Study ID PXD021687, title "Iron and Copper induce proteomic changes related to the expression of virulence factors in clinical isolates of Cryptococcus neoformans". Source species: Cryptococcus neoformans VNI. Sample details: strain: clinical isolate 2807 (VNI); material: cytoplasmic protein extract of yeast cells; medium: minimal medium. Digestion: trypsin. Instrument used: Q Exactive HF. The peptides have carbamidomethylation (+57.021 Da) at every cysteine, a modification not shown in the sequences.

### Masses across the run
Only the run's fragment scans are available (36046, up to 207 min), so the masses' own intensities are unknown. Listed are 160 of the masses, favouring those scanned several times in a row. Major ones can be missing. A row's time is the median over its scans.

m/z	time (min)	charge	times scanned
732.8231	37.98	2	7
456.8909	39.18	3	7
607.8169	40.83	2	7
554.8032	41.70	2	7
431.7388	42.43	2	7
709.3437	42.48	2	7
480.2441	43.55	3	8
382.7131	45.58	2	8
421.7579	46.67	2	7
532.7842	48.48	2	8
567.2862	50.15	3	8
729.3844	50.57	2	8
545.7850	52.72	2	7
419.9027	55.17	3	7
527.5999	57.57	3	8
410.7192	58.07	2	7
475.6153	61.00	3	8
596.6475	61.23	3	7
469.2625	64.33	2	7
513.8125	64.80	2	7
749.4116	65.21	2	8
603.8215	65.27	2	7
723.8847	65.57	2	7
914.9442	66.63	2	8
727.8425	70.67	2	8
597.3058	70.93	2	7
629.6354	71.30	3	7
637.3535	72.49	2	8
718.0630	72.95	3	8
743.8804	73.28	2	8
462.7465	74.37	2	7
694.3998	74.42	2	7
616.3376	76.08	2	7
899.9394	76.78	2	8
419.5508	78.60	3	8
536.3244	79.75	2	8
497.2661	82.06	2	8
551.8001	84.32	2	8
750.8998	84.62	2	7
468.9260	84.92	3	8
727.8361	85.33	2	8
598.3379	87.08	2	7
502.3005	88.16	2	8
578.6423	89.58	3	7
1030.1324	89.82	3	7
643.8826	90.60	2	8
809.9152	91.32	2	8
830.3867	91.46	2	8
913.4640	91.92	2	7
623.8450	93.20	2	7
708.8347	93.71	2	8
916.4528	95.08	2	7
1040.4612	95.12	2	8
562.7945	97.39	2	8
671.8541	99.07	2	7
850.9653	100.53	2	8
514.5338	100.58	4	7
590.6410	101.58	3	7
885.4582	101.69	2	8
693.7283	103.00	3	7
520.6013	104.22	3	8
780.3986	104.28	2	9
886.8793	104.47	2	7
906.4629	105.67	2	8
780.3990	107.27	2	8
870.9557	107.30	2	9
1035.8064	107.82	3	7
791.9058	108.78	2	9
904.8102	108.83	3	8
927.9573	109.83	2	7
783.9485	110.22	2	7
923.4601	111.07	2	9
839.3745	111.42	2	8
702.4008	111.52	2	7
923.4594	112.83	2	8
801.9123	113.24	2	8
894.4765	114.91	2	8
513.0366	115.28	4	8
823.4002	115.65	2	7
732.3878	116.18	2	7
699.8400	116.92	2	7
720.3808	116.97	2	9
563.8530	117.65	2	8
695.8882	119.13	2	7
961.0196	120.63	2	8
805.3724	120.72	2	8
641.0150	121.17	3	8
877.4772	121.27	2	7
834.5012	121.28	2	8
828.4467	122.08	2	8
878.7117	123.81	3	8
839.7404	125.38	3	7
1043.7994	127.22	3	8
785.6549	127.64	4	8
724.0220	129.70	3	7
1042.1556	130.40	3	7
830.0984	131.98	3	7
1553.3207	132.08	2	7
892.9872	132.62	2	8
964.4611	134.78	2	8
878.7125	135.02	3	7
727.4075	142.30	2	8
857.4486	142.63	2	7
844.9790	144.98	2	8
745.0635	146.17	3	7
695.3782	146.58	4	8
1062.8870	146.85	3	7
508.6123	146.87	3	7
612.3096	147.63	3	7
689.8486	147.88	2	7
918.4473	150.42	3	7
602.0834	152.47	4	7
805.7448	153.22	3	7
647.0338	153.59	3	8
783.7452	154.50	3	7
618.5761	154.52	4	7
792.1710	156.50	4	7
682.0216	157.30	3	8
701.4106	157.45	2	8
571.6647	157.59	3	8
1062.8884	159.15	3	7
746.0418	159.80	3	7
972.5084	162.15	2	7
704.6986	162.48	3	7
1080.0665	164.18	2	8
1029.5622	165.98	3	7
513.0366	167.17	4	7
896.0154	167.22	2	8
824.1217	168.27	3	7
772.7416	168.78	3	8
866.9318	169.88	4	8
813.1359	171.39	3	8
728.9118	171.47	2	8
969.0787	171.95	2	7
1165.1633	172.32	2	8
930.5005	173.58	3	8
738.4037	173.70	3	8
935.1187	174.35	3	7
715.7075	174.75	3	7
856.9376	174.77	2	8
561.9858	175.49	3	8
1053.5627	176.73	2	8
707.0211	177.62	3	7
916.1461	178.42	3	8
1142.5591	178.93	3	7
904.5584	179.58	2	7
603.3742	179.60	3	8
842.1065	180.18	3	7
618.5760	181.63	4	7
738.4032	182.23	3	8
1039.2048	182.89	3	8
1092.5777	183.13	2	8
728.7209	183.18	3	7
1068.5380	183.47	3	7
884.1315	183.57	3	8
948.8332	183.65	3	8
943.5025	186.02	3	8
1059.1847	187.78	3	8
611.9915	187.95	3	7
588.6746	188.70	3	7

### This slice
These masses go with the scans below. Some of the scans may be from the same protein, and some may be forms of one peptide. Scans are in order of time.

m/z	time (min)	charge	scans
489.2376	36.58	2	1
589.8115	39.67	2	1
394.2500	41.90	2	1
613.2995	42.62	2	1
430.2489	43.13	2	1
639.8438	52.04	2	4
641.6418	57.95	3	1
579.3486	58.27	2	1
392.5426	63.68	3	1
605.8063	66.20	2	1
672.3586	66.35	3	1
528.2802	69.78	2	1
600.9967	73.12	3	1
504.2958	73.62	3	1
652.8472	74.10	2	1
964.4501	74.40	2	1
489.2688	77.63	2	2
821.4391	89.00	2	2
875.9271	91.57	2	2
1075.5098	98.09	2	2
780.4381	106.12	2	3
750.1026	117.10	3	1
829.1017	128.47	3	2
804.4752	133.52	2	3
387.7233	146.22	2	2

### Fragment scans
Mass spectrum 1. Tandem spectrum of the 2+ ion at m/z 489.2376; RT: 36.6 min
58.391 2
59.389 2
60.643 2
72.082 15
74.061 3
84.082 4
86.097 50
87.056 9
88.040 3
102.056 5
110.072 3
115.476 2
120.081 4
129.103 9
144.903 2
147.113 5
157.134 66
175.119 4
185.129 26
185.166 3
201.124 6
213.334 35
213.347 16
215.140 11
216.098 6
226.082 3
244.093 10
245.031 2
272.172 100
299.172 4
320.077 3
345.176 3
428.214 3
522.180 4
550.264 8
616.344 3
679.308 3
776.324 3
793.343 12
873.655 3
Peak annotations: {"175.12": "y1", "272.17": "y2", "550.26": "y4", "679.31": "y5", "793.34": "y6", "185.13": "b2", "299.17": "b3", "428.21": "b4", "776.32": "y6-NH3", "157.13": "a2", "216.10": "int. NE-CO", "226.08": "int. NE-H2O", "244.09": "int. NE", "522.18": "int. NEYD", "86.10": "imm L/I", "87.06": "imm N", "88.04": "imm D", "102.06": "imm E"}
Suggested sequence: ALNEYDPR
Match confidence: 0.99
Runners-up: n/a

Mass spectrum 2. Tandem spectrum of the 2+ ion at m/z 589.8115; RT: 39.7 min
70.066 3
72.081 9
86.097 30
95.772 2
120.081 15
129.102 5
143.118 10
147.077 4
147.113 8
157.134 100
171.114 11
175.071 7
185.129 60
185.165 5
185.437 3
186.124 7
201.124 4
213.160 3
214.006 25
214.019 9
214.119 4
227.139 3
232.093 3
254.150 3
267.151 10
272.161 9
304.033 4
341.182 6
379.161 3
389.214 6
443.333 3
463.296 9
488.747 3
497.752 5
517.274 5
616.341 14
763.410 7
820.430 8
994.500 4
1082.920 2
Peak annotations: {"147.11": "y1", "389.21": "y4", "517.27": "y5", "616.34": "y6", "763.41": "y7", "820.43": "y8", "994.50": "y10", "497.75": "y10²⁺", "185.13": "b2", "272.16": "b3", "129.10": "y1-H2O", "201.12": "y2-NH3", "488.75": "y10-H2O²⁺", "254.15": "b3-H2O", "341.18": "b4-H2O", "157.13": "a2", "147.08": "int. SS-CO", "175.07": "int. SS", "232.09": "int. SSG", "379.16": "int. SSGF", "72.08": "imm V", "86.10": "imm L/I", "120.08": "imm F"}
Suggested sequence: AISSGFVQNGAK
Match confidence: 0.99
Runners-up: n/a

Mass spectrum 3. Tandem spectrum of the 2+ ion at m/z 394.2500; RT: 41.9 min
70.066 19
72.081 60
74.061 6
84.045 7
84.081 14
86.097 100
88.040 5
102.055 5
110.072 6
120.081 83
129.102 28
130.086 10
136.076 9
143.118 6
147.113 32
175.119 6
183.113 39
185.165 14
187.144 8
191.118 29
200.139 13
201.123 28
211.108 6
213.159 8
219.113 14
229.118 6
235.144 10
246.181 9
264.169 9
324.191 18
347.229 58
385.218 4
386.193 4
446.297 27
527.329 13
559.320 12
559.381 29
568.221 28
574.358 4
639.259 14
Peak annotations: {"147.11": "y1", "246.18": "y2", "347.23": "y3", "446.30": "y4", "559.38": "y5", "229.12": "b2", "129.10": "y1-H2O", "130.09": "y1-NH3", "211.11": "b2-H2O", "324.19": "b3-H2O", "102.06": "a1", "201.12": "a2", "185.17": "int. VL-CO", "213.16": "int. VL", "72.08": "imm V", "74.06": "imm T", "84.05": "imm E-H2O", "84.08": "imm K-NH3", "86.10": "imm L/I"}
Suggested sequence: EVLVTVK
Match confidence: 0.99
Runners-up: n/a

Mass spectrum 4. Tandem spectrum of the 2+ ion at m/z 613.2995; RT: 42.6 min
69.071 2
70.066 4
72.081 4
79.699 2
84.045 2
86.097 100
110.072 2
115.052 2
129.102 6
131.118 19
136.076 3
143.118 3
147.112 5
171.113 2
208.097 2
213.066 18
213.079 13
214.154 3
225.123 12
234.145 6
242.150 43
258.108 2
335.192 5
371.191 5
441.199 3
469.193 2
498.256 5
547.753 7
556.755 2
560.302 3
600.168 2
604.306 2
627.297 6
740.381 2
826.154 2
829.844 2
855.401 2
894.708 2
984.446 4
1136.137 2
Peak annotations: {"147.11": "y1", "234.15": "y2", "335.19": "y3", "498.26": "y4", "627.30": "y5", "740.38": "y6", "855.40": "y7", "984.45": "y8", "556.76": "y9²⁺", "242.15": "b2", "371.19": "b3", "129.10": "y1-H2O", "547.75": "y9-H2O²⁺", "225.12": "b2-NH3", "469.19": "b4-NH3", "214.15": "a2", "258.11": "int. QE", "84.05": "imm E-H2O", "86.10": "imm L/I", "136.08": "imm Y"}
Suggested sequence: IQEDIEYTSK
Match confidence: 0.99
Runners-up: n/a

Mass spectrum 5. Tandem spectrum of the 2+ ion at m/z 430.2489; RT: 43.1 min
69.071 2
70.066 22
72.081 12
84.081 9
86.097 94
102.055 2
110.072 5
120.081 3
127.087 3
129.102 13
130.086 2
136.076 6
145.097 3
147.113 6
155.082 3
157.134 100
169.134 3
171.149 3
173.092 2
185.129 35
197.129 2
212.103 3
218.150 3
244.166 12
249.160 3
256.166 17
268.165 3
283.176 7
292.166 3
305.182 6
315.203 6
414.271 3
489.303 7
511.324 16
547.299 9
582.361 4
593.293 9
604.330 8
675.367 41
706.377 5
Peak annotations: {"147.11": "y1", "218.15": "y2", "305.18": "y3", "489.30": "y5", "604.33": "y6", "675.37": "y7", "185.13": "b2", "256.17": "b3", "129.10": "y1-H2O", "130.09": "y1-NH3", "157.13": "a2", "84.08": "imm K-NH3", "86.10": "imm L/I"}
Suggested sequence: AIADALSAK
Match confidence: 0.99
Runners-up: n/a
Apparently also in the isolation window: KTYEALAPVAPK, charge 3, m/z 429.91; its peaks: y2 244.17, y3 315.20, y4 414.27, y5 511.32, y6 582.36, b5 593.29, b6 706.38

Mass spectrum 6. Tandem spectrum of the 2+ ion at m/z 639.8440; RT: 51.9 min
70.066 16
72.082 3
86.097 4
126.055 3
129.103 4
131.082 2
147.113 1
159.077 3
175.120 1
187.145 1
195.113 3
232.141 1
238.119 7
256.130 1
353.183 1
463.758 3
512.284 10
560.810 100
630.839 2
Peak annotations: {"175.12": "y1", "232.14": "y2", "463.76": "y8²⁺", "512.28": "y9²⁺", "560.81": "y10²⁺", "159.08": "b2", "256.13": "b3", "353.18": "b4", "238.12": "b3-H2O", "131.08": "a2", "630.84": "precursor-H2O²⁺", "195.11": "int. PP", "70.07": "imm P", "86.10": "imm L/I"}
Suggested sequence: GTPPPENLQLGR
Match confidence: 0.90
Runners-up: n/a

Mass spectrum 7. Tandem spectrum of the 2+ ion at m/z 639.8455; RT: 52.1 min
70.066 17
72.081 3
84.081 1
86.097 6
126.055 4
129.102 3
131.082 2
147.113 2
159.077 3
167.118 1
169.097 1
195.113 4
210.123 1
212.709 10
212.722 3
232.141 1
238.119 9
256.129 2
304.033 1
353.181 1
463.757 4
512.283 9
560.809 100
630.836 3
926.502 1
The same precursor as scan 6 and at about the same time. Recurring here: that scan's b2, b3, b4, y2, y8²⁺, y9²⁺ and y10²⁺.
Peak annotations: {"232.14": "y2", "926.50": "y8", "463.76": "y8²⁺", "512.28": "y9²⁺", "560.81": "y10²⁺", "159.08": "b2", "256.13": "b3", "353.18": "b4", "238.12": "b3-H2O", "131.08": "a2", "630.84": "precursor-H2O²⁺", "167.12": "int. PP-CO", "195.11": "int. PP", "70.07": "imm P", "86.10": "imm L/I"}
Suggested sequence: GTPPPENLQLGR
Match confidence: 0.90
Runners-up: n/a

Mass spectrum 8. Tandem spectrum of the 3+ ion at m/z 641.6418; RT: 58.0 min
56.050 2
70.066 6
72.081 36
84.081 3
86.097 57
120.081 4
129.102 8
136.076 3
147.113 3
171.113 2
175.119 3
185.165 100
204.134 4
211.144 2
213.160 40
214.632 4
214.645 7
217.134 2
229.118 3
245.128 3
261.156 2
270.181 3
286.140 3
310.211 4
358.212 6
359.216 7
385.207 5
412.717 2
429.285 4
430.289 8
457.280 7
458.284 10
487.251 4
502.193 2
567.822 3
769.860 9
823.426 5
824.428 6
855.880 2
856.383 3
Peak annotations: {"147.11": "y1", "204.13": "y2", "261.16": "y3", "487.25": "y5", "769.86": "y15²⁺", "855.88": "y17²⁺", "213.16": "b2", "270.18": "b3", "385.21": "b4", "129.10": "y1-H2O", "185.17": "a2", "171.11": "int. IG", "286.14": "int. IGD", "70.07": "imm P", "72.08": "imm V", "84.08": "imm K-NH3", "86.10": "imm L/I", "120.08": "imm F", "136.08": "imm Y", "856.38": "y17²⁺ 13C"}
Suggested sequence: VIGDPSYFGAGKDEPEGGK
Match confidence: 0.90
Runners-up: n/a

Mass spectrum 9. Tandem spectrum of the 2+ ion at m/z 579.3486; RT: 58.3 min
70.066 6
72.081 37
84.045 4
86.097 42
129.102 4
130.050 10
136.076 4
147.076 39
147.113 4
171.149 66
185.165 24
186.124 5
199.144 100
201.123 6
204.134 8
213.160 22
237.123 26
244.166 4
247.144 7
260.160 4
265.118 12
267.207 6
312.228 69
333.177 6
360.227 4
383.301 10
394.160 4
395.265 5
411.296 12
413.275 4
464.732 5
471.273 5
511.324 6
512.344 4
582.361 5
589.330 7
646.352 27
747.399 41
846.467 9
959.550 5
Peak annotations: {"147.11": "y1", "204.13": "y2", "589.33": "y7", "646.35": "y8", "747.40": "y9", "846.47": "y10", "959.55": "y11", "199.14": "b2", "312.23": "b3", "411.30": "b4", "512.34": "b5", "129.10": "y1-H2O", "186.12": "y2-H2O", "471.27": "y11-H2O²⁺", "171.15": "a2", "383.30": "a4", "185.17": "int. VL-CO", "201.12": "int. VT", "213.16": "int. VL", "413.28": "int. VLVT", "72.08": "imm V", "86.10": "imm L/I"}
Suggested sequence: VVLVTGGGTGLGK
Match confidence: 0.99
Runners-up: n/a

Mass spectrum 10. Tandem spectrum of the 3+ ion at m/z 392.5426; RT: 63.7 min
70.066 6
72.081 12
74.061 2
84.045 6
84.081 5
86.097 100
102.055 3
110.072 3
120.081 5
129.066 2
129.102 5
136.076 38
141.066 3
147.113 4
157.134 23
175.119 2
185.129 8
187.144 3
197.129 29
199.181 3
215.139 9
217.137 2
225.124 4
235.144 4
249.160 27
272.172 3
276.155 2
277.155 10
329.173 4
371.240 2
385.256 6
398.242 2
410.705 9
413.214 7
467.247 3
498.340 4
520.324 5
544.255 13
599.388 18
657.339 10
Peak annotations: {"147.11": "y1", "74.06": "y1²⁺", "276.16": "y2", "413.21": "y3", "544.26": "y4", "657.34": "y5", "329.17": "y5²⁺", "410.71": "y6²⁺", "467.25": "y7²⁺", "129.10": "y1-H2O", "225.12": "b2-H2O", "102.06": "a1", "215.14": "a2", "249.16": "int. LY-CO", "277.16": "int. LY", "84.05": "imm E-H2O", "84.08": "imm K-NH3", "86.10": "imm L/I", "110.07": "imm H", "136.08": "imm Y"}
Suggested sequence: ELLYLMHEK
Match confidence: 0.99
Runners-up: n/a

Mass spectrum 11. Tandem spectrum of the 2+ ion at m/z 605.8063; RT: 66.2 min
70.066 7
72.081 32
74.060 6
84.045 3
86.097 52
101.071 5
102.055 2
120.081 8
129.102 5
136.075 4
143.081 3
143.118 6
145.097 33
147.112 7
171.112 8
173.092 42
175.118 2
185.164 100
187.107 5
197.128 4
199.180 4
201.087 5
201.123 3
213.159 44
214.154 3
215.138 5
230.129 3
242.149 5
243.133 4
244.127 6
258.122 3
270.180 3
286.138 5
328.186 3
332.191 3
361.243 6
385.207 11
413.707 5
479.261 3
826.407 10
Against scan 8, the neutral mass is about 712.31 Da lighter. Recurring here: that scan's b2, b3, b4 and y1. Moved by the same mass, divided by the ion's charge: that scan's y15²⁺ to 413.71 (y8²⁺ here).
Peak annotations: {"147.11": "y1", "332.19": "y4", "479.26": "y5", "826.41": "y8", "413.71": "y8²⁺", "213.16": "b2", "270.18": "b3", "385.21": "b4", "129.10": "y1-H2O", "187.11": "y2-NH3", "185.16": "a2", "143.12": "int. IG-CO", "171.11": "int. IG", "286.14": "int. IGD", "70.07": "imm P", "72.08": "imm V", "86.10": "imm L/I", "120.08": "imm F", "136.08": "imm Y"}
Suggested sequence: VIGDPSYFGAGK
Match confidence: 0.99
Runners-up: n/a

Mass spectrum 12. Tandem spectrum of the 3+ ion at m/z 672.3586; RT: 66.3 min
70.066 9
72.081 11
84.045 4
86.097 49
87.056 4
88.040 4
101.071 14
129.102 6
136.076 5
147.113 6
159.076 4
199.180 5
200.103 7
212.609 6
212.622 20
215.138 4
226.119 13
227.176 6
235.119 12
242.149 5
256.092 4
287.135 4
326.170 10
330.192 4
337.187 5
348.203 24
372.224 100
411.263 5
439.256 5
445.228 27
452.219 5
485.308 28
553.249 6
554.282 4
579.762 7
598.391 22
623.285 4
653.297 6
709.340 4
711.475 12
Peak annotations: {"147.11": "y1", "372.22": "y3", "485.31": "y4", "598.39": "y5", "711.48": "y6", "235.12": "b2", "348.20": "b3", "452.22": "b9²⁺", "553.25": "b11²⁺", "709.34": "b14²⁺", "129.10": "y1-H2O", "330.19": "b3-H2O", "579.76": "b12-H2O²⁺", "159.08": "int. GT", "199.18": "int. II-CO", "200.10": "int. AQ", "226.12": "int. PQ", "227.18": "int. II", "242.15": "int. QI", "287.14": "int. SAQ", "70.07": "imm P", "84.05": "imm Q-NH3", "86.10": "imm L/I", "87.06": "imm N", "88.04": "imm D", "101.07": "imm Q"}
Suggested sequence: HPIPGTDNADSAQIIIPQK
Match confidence: 0.99
Runners-up: n/a

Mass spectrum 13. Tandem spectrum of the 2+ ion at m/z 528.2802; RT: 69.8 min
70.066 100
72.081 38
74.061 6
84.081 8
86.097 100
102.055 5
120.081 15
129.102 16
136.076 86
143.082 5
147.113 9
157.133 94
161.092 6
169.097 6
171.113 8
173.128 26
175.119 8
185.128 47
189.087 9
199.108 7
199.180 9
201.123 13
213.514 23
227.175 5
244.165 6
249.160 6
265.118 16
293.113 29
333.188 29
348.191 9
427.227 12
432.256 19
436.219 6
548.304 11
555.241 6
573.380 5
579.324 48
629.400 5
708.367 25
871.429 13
Peak annotations: {"175.12": "y1", "333.19": "y3", "432.26": "y4", "579.32": "y5", "708.37": "y6", "871.43": "y7", "436.22": "y7²⁺", "185.13": "b2", "348.19": "b3", "157.13": "a2", "265.12": "int. YE-CO", "293.11": "int. YE", "72.08": "imm V", "74.06": "imm T", "86.10": "imm L/I", "102.06": "imm E", "120.08": "imm F", "136.08": "imm Y"}
Suggested sequence: ALYEFVGTR
Match confidence: 0.99
Runners-up: n/a

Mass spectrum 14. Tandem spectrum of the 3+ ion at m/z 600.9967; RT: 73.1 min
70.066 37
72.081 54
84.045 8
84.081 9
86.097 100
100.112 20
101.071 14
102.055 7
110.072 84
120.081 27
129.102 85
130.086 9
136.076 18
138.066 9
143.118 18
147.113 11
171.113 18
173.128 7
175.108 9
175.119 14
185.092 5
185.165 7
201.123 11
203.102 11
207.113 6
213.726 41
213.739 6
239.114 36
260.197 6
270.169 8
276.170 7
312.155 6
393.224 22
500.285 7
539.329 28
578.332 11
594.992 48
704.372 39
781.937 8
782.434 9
Peak annotations: {"175.12": "y1", "393.22": "y3", "704.37": "y6", "781.94": "y14²⁺", "239.11": "b2", "594.99": "precursor-H2O³⁺", "276.17": "int. FK", "312.16": "int. PVD", "70.07": "imm P", "72.08": "imm V", "84.05": "imm Q-NH3", "84.08": "imm K-NH3", "86.10": "imm L/I", "101.07": "imm Q", "110.07": "imm H", "120.08": "imm F", "782.43": "y14²⁺ 13C"}
Suggested sequence: HTIVGVQSFKPVDFAR
Match confidence: 0.90
Runners-up: n/a

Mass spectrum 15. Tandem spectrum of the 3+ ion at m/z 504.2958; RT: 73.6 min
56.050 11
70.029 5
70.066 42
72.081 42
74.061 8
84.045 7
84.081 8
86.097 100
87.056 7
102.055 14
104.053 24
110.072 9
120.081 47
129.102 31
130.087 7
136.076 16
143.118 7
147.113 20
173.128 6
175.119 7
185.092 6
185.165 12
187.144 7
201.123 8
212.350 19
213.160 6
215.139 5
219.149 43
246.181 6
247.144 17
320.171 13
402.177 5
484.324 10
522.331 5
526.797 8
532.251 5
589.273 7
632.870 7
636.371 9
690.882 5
Peak annotations: {"175.12": "y1", "484.32": "y4", "526.80": "y9²⁺", "632.87": "y11²⁺", "247.14": "b2", "219.15": "a2", "185.17": "int. VL-CO", "213.16": "int. VL", "70.07": "imm P", "72.08": "imm V", "84.08": "imm K-NH3", "86.10": "imm L/I", "87.06": "imm N", "120.08": "imm F"}
Suggested sequence: FVLVKDPNNPLVR
Match confidence: 0.90
Runners-up: n/a

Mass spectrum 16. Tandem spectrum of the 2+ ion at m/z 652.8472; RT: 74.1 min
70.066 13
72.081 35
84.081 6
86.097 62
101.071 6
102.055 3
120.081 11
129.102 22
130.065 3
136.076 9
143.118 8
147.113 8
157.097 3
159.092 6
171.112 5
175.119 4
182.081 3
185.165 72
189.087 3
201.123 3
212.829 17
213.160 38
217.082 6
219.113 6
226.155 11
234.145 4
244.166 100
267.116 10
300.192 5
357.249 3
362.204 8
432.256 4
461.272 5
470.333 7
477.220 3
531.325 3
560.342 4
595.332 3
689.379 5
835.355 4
Peak annotations: {"147.11": "y1", "244.17": "y2", "357.25": "y3", "470.33": "y4", "595.33": "y10²⁺", "835.36": "b7", "129.10": "y1-H2O", "226.16": "y2-H2O", "143.12": "int. AV-CO", "171.11": "int. AV", "70.07": "imm P", "72.08": "imm V", "84.08": "imm K-NH3", "86.10": "imm L/I", "136.08": "imm Y"}
Suggested sequence: DRDYAVDLIPK
Match confidence: 0.99
Runners-up: n/a

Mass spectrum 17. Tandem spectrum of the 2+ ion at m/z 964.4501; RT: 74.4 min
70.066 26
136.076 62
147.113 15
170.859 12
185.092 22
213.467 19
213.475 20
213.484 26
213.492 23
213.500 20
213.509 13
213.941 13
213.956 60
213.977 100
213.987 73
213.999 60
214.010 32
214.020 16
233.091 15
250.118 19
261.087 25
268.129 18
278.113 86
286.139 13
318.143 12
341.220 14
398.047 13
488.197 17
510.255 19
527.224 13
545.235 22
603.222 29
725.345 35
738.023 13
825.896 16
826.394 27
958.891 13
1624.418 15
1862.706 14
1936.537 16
Peak annotations: {"147.11": "y1", "510.26": "y4", "725.35": "y6", "825.90": "y15²⁺", "278.11": "b2", "261.09": "b2-NH3", "545.24": "b5-H2O", "250.12": "a2", "268.13": "int. PST-H2O", "286.14": "int. PST", "488.20": "int. PSTSD", "603.22": "int. PSTSDD", "70.07": "imm P", "136.08": "imm Y", "826.39": "y15²⁺ 13C"}
Suggested sequence: YNPSTSDDPIISQYAEK
Match confidence: 0.90
Runners-up: n/a

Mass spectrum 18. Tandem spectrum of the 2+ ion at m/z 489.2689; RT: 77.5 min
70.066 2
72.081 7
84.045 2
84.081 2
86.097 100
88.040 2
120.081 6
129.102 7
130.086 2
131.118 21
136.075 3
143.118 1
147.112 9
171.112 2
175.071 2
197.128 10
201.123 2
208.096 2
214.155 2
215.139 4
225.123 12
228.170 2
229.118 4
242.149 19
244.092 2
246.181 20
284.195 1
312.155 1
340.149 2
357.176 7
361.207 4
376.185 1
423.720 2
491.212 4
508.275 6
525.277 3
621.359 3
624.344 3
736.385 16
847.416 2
Peak annotations: {"147.11": "y1", "246.18": "y2", "361.21": "y3", "508.28": "y4", "621.36": "y5", "736.39": "y6", "242.15": "b2", "357.18": "b3", "129.10": "y1-H2O", "130.09": "y1-NH3", "228.17": "y2-H2O", "847.42": "y7-NH3", "423.72": "y7-H2O²⁺", "225.12": "b2-NH3", "340.15": "b3-NH3", "214.16": "a2", "201.12": "int. DI-CO", "229.12": "int. DI", "244.09": "int. QD", "376.19": "int. DIF", "491.21": "int. DIFD", "72.08": "imm V", "84.05": "imm Q-NH3", "84.08": "imm K-NH3", "86.10": "imm L/I", "88.04": "imm D", "120.08": "imm F"}
Suggested sequence: LQDIFDVK
Match confidence: 0.99
Runners-up: n/a

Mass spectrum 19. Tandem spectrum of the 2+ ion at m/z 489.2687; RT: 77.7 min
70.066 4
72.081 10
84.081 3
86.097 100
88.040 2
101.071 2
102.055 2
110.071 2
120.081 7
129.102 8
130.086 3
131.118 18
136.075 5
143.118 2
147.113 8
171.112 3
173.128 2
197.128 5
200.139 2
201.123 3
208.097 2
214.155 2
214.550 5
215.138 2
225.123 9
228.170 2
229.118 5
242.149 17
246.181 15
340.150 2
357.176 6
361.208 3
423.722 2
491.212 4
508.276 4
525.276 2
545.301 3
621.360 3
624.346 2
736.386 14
Same precursor as scan 18 and at about the same time. The peaks in common include scan 18's b2, b3, y1, y2, y3, y4, y5 and y6.
Peak annotations: {"147.11": "y1", "246.18": "y2", "361.21": "y3", "508.28": "y4", "621.36": "y5", "736.39": "y6", "242.15": "b2", "357.18": "b3", "129.10": "y1-H2O", "130.09": "y1-NH3", "228.17": "y2-H2O", "423.72": "y7-H2O²⁺", "225.12": "b2-NH3", "340.15": "b3-NH3", "214.16": "a2", "201.12": "int. DI-CO", "229.12": "int. DI", "491.21": "int. DIFD", "72.08": "imm V", "84.08": "imm K-NH3", "86.10": "imm L/I", "88.04": "imm D", "101.07": "imm Q", "120.08": "imm F"}
Suggested sequence: LQDIFDVK
Match confidence: 0.99
Runners-up: n/a

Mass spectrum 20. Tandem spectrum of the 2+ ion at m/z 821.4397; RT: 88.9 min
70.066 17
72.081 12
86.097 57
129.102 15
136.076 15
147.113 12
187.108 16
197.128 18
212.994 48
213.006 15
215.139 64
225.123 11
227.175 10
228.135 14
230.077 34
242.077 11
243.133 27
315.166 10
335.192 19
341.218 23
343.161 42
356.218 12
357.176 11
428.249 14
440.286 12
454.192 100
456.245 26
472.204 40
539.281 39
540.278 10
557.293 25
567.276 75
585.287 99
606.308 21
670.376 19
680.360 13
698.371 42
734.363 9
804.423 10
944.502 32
Peak annotations: {"147.11": "y1", "335.19": "y3", "606.31": "y6", "734.36": "y7", "944.50": "y9", "243.13": "b2", "357.18": "b4", "472.20": "b5", "585.29": "b6", "698.37": "b7", "129.10": "y1-H2O", "225.12": "b2-H2O", "454.19": "b5-H2O", "567.28": "b6-H2O", "680.36": "b7-H2O", "215.14": "a2", "557.29": "a6", "670.38": "a7", "187.11": "int. VS", "227.18": "int. II", "228.14": "int. IGG", "230.08": "int. GGD", "343.16": "int. IGGD", "70.07": "imm P", "72.08": "imm V", "86.10": "imm L/I"}
Suggested sequence: EIGGDIIPIQGDVSTK
Match confidence: 0.99
Runners-up: n/a

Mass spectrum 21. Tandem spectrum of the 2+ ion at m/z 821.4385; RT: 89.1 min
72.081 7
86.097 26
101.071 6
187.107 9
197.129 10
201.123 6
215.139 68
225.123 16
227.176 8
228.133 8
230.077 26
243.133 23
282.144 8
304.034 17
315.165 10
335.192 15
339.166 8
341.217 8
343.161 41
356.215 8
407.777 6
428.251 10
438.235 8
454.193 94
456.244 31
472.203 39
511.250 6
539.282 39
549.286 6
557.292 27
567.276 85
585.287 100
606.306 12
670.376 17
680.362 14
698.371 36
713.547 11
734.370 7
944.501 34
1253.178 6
Same precursor as scan 20 and at about the same time. Shared peaks include scan 20's b2, b5, b6, b7, y3, y6, y7 and y9.
Peak annotations: {"335.19": "y3", "549.29": "y5", "606.31": "y6", "734.37": "y7", "944.50": "y9", "243.13": "b2", "472.20": "b5", "585.29": "b6", "698.37": "b7", "225.12": "b2-H2O", "282.14": "b3-H2O", "339.17": "b4-H2O", "454.19": "b5-H2O", "567.28": "b6-H2O", "680.36": "b7-H2O", "215.14": "a2", "557.29": "a6", "670.38": "a7", "187.11": "int. VS", "227.18": "int. II", "228.13": "int. IGG", "230.08": "int. GGD", "343.16": "int. IGGD", "511.25": "int. PIQGD", "72.08": "imm V", "86.10": "imm L/I", "101.07": "imm Q"}
Suggested sequence: EIGGDIIPIQGDVSTK
Match confidence: 0.99
Runners-up: n/a

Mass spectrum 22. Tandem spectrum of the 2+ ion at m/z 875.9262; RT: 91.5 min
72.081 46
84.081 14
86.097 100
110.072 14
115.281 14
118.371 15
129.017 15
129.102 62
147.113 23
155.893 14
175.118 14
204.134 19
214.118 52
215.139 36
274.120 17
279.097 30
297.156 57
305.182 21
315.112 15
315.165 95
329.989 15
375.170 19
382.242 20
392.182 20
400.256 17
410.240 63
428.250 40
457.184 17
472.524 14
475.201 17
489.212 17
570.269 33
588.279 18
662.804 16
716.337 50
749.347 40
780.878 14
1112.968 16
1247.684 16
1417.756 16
Peak annotations: {"147.11": "y1", "204.13": "y2", "305.18": "y3", "749.35": "y7", "214.12": "b2", "315.17": "b3", "428.25": "b4", "588.28": "b5", "129.10": "y1-H2O", "297.16": "b3-H2O", "410.24": "b4-H2O", "570.27": "b5-H2O", "400.26": "a4", "215.14": "int. TI", "274.12": "int. IC", "315.11": "int. CPG", "375.17": "int. TIC", "489.21": "int. NTIC", "72.08": "imm V", "84.08": "imm K-NH3", "86.10": "imm L/I"}
Suggested sequence: VNTICPGIFPSEMTGK
Match confidence: 0.99
Runners-up: n/a

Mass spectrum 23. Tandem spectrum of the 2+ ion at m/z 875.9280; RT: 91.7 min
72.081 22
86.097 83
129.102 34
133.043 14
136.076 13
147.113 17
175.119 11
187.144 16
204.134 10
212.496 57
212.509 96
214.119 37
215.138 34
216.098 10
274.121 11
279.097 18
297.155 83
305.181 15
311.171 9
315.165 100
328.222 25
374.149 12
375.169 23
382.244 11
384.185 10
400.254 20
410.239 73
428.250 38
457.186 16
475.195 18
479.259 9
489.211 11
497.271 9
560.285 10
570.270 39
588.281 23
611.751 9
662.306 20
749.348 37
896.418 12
Same precursor as scan 22 and at about the same time. Recurring here: scan 22's b2, b3, b4, b5, y1, y2, y3 and y7.
Peak annotations: {"147.11": "y1", "204.13": "y2", "305.18": "y3", "749.35": "y7", "896.42": "y8", "662.31": "y12²⁺", "214.12": "b2", "315.17": "b3", "428.25": "b4", "588.28": "b5", "129.10": "y1-H2O", "297.16": "b3-H2O", "410.24": "b4-H2O", "570.27": "b5-H2O", "400.25": "a4", "560.29": "a5", "187.14": "int. TI-CO", "215.14": "int. TI", "216.10": "int. NT", "274.12": "int. IC", "375.17": "int. TIC", "489.21": "int. NTIC", "72.08": "imm V", "86.10": "imm L/I", "133.04": "imm C(cam)"}
Suggested sequence: VNTICPGIFPSEMTGK
Match confidence: 0.99
Runners-up: n/a

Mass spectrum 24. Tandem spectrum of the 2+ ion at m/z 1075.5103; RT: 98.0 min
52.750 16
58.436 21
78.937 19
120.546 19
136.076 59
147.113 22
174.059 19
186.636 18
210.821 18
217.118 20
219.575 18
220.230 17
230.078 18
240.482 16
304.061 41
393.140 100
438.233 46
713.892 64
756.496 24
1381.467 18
Peak annotations: {"147.11": "y1", "438.23": "y3", "230.08": "b2", "393.14": "b3", "136.08": "imm Y"}
Suggested sequence: NDYYGGDSASLNLTQLYQK
Match confidence: 0.60
Runners-up: anything else (confidence 0.40)

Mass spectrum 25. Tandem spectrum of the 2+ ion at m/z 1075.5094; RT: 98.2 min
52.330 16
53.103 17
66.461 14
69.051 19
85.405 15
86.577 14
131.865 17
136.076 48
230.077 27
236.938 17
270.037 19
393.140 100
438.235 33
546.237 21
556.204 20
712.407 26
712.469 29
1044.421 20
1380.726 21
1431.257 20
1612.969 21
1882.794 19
Peak annotations: {"438.24": "y3", "230.08": "b2", "393.14": "b3", "556.20": "b4", "136.08": "imm Y"}
Suggested sequence: NDYYGGDSASLNLTQLYQK
Match confidence: 0.60
Runners-up: anything else (confidence 0.40)

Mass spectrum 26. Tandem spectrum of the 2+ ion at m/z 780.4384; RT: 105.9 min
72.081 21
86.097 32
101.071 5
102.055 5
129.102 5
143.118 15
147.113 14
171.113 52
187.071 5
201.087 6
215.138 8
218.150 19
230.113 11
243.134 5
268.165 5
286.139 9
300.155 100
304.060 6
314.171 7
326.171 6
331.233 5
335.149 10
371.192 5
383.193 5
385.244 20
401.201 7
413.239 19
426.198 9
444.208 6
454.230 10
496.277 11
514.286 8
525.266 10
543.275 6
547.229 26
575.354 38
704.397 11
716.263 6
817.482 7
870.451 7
Peak annotations: none
Suggested sequence: no reliable match
Part of the spectrum fits: VADASVFPLIPDCR, charge 2, m/z 780.40; its peaks: b2 171.11, b3 286.14, y2 335.15, b5 444.21, b6 543.28, y4 547.23, y7 870.45

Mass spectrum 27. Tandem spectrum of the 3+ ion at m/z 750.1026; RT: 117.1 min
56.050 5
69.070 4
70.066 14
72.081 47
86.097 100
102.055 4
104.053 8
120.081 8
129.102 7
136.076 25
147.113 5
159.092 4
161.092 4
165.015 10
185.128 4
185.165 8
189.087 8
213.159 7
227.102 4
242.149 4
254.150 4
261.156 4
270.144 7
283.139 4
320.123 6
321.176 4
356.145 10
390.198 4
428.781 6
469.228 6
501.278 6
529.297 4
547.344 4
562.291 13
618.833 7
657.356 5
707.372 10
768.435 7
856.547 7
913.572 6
Peak annotations: {"147.11": "y1", "321.18": "y3", "161.09": "y3²⁺", "547.34": "y5", "856.55": "y8", "428.78": "y8²⁺", "913.57": "y9", "189.09": "b2", "501.28": "b5", "768.44": "b8", "562.29": "b11²⁺", "618.83": "b12²⁺", "129.10": "y1-H2O", "270.14": "b3-H2O", "185.17": "int. IV-CO", "213.16": "int. IV", "227.10": "int. PE", "254.15": "int. VGP", "356.15": "int. PEE", "469.23": "int. LPEE", "70.07": "imm P", "72.08": "imm V", "86.10": "imm L/I", "102.06": "imm E"}
Suggested sequence: STVGRPGLPEEIVGPVLLLSSK
Match confidence: 0.90
Runners-up: n/a

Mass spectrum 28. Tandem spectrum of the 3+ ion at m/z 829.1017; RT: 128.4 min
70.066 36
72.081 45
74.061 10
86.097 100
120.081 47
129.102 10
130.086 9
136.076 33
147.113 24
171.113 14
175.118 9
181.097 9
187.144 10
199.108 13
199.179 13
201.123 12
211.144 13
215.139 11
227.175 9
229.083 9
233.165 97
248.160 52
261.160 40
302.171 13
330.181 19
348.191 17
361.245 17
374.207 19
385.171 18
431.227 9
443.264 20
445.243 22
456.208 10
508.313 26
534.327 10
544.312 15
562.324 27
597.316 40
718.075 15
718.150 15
Peak annotations: {"147.11": "y1", "74.06": "y1²⁺", "248.16": "y2", "361.25": "y3", "508.31": "y4", "261.16": "b2", "348.19": "b3", "562.32": "b5", "129.10": "y1-H2O", "130.09": "y1-NH3", "330.18": "b3-H2O", "443.26": "b4-H2O", "544.31": "b5-H2O", "233.17": "a2", "534.33": "a5", "171.11": "int. TP-CO", "181.10": "int. TP-H2O", "187.14": "int. IT-CO", "199.11": "int. TP", "201.12": "int. IS", "211.14": "int. PL", "215.14": "int. IT", "302.17": "int. SIT", "374.21": "int. PLY", "385.17": "int. PTAD", "445.24": "int. PLYA", "70.07": "imm P", "72.08": "imm V", "86.10": "imm L/I", "120.08": "imm F", "136.08": "imm Y"}
Suggested sequence: FISITPLYAPTADGTTDNVFITK
Match confidence: 0.90
Runners-up: n/a

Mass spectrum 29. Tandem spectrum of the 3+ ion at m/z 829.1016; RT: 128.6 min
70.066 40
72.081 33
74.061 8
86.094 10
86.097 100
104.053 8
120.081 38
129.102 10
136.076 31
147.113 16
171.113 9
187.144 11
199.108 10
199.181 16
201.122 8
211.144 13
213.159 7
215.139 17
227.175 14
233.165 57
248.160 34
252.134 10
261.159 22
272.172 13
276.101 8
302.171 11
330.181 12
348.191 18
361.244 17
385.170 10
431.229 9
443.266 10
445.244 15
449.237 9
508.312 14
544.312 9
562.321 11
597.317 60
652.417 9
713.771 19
The same precursor as scan 28 and at about the same time. Recurring here: that scan's b2, b3, b5, y1, y1²⁺, y2, y3 and y4.
Peak annotations: {"147.11": "y1", "74.06": "y1²⁺", "248.16": "y2", "361.24": "y3", "508.31": "y4", "261.16": "b2", "348.19": "b3", "562.32": "b5", "129.10": "y1-H2O", "330.18": "b3-H2O", "443.27": "b4-H2O", "544.31": "b5-H2O", "233.17": "a2", "171.11": "int. TP-CO", "187.14": "int. IT-CO", "199.11": "int. TP", "201.12": "int. IS", "211.14": "int. PL", "215.14": "int. IT", "302.17": "int. SIT", "385.17": "int. PTAD", "445.24": "int. PLYA", "70.07": "imm P", "72.08": "imm V", "86.10": "imm L/I", "120.08": "imm F", "136.08": "imm Y"}
Suggested sequence: FISITPLYAPTADGTTDNVFITK
Match confidence: 0.90
Runners-up: n/a

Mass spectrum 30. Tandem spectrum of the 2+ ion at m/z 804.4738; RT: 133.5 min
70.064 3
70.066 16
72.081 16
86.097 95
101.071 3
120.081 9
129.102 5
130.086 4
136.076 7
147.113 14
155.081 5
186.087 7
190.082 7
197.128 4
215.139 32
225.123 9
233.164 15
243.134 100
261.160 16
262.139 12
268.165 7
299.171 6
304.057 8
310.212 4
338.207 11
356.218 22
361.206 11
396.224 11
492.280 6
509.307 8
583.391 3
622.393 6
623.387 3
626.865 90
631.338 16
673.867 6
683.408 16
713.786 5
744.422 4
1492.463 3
Peak annotations: {"147.11": "y1", "262.14": "y2", "361.21": "y3", "631.34": "y6", "744.42": "y7", "626.87": "y12²⁺", "683.41": "y13²⁺", "243.13": "b2", "356.22": "b3", "129.10": "y1-H2O", "130.09": "y1-NH3", "225.12": "b2-H2O", "338.21": "b3-H2O", "492.28": "b5-H2O", "215.14": "a2", "155.08": "int. PG", "268.17": "int. LPG", "299.17": "int. GLQ", "396.22": "int. PGLQ", "509.31": "int. PGLQL", "622.39": "int. PGLQLL", "70.07": "imm P", "72.08": "imm V", "86.10": "imm L/I", "101.07": "imm Q"}
Suggested sequence: EILPGLQLLGNVVDK
Match confidence: 0.99
Runners-up: n/a

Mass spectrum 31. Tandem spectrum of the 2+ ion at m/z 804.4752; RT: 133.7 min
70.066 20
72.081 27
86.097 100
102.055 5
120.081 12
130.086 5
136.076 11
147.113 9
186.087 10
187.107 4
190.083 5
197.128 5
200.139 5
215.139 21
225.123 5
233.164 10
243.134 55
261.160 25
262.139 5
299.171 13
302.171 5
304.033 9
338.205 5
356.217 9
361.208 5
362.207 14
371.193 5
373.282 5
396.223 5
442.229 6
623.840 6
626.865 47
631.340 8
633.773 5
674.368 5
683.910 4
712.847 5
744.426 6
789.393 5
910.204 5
Same precursor as scan 30 and at about the same time. Shared peaks include scan 30's b2, b3, y1, y2, y3, y6, y7 and y12²⁺.
Peak annotations: {"147.11": "y1", "262.14": "y2", "361.21": "y3", "631.34": "y6", "744.43": "y7", "626.87": "y12²⁺", "243.13": "b2", "356.22": "b3", "130.09": "y1-NH3", "225.12": "b2-H2O", "338.21": "b3-H2O", "102.06": "a1", "215.14": "a2", "299.17": "int. GLQ", "396.22": "int. PGLQ", "70.07": "imm P", "72.08": "imm V", "86.10": "imm L/I"}
Suggested sequence: EILPGLQLLGNVVDK
Match confidence: 0.99
Runners-up: n/a

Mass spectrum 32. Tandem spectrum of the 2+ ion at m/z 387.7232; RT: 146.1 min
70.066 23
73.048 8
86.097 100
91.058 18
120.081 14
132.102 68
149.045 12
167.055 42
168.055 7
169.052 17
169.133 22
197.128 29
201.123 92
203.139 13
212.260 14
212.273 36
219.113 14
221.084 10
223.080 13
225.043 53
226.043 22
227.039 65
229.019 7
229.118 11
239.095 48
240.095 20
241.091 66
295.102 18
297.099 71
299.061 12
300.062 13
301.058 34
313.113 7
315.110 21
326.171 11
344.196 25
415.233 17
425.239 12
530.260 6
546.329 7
Peak annotations: none
Suggested sequence: none found

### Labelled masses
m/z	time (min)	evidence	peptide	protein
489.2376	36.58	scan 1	ALNEYDPR	Eukaryotic translation initiation factor 3 subunit D (J9VIB2)
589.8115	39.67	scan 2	AISSGFVQNGAK	Uncharacterized protein (J9VZ56)
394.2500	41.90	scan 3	EVLVTVK	Eukaryotic translation initiation factor 3 subunit D (J9VIB2)
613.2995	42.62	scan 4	IQEDIEYTSK	Actin cytoskeleton-regulatory complex protein PAN1 (J9VV31)
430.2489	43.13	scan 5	AIADALSAK	Uncharacterized protein (J9VZ56)
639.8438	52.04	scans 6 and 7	GTPPPENLQLGR	Rab GDP dissociation inhibitor (J9VRB5)
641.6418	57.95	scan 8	VIGDPSYFGAGKDEPEGGK	Rab GDP dissociation inhibitor (J9VRB5)
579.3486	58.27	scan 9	VVLVTGGGTGLGK	Uncharacterized protein (J9VZ56)
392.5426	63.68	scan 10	ELLYLMHEK	Actin cytoskeleton-regulatory complex protein PAN1 (J9VV31)
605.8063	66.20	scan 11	VIGDPSYFGAGK	Rab GDP dissociation inhibitor (J9VRB5)
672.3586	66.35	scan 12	HPIPGTDNADSAQIIIPQK	Rab GDP dissociation inhibitor (J9VRB5)
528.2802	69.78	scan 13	ALYEFVGTR	Actin cytoskeleton-regulatory complex protein PAN1 (J9VV31)
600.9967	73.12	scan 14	HTIVGVQSFKPVDFAR	Eukaryotic translation initiation factor 3 subunit D (J9VIB2)
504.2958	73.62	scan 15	FVLVKDPNNPLVR	Eukaryotic translation initiation factor 3 subunit D (J9VIB2)
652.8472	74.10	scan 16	DRDYAVDLIPK	Rab GDP dissociation inhibitor (J9VRB5)
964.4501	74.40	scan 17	YNPSTSDDPIISQYAEK	Eukaryotic translation initiation factor 3 subunit D (J9VIB2)
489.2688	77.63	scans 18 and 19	LQDIFDVK	Uncharacterized protein (J9VZ56)
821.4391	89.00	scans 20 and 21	EIGGDIIPIQGDVSTK	Uncharacterized protein (J9VZ56)
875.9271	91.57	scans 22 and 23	VNTICPGIFPSEMTGK	Uncharacterized protein (J9VZ56)
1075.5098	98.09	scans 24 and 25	NDYYGGDSASLNLTQLYQK (uncertain)	Rab GDP dissociation inhibitor (J9VRB5), if the peptide is right
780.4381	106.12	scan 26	not assigned	-
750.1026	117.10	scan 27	STVGRPGLPEEIVGPVLLLSSK	Uncharacterized protein (J9VZ56)
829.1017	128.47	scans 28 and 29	FISITPLYAPTADGTTDNVFITK	Rab GDP dissociation inhibitor (J9VRB5)
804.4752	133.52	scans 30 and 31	EILPGLQLLGNVVDK	Rab GDP dissociation inhibitor (J9VRB5)
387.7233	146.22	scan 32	not assigned	-

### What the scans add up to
- Scans 1, 3, 14, 15 and 17: 5 peptides of Eukaryotic translation initiation factor 3 subunit D (CNAG_03641, J9VIB2). These scans cover residues 223-239, 390-404, 469-484 and 512-524 of its 547 residues.
- Scans 2, 5, 9, 18, 19, 20, 21, 22, 23 and 27: 7 peptides of Uncharacterized protein (CNAG_06511, J9VZ56). These scans cover residues 5-12, 15-39, 56-71, 76-84, 202-217 and 239-260 of its 294 residues.
- Scans 4, 10 and 13: 3 peptides of Actin cytoskeleton-regulatory complex protein PAN1 (CNAG_07718, J9VV31). These scans cover residues 433-442, 459-467 and 1098-1106 of its 1934 residues.
- Scans 6, 7, 8, 11, 12, 16, 28, 29, 30 and 31: 7 peptides of Rab GDP dissociation inhibitor (CNAG_03591, J9VRB5). These scans cover residues 57-79, 282-300, 318-336 and 377-414 of its 452 residues. Scans 24 and 25 may belong here too.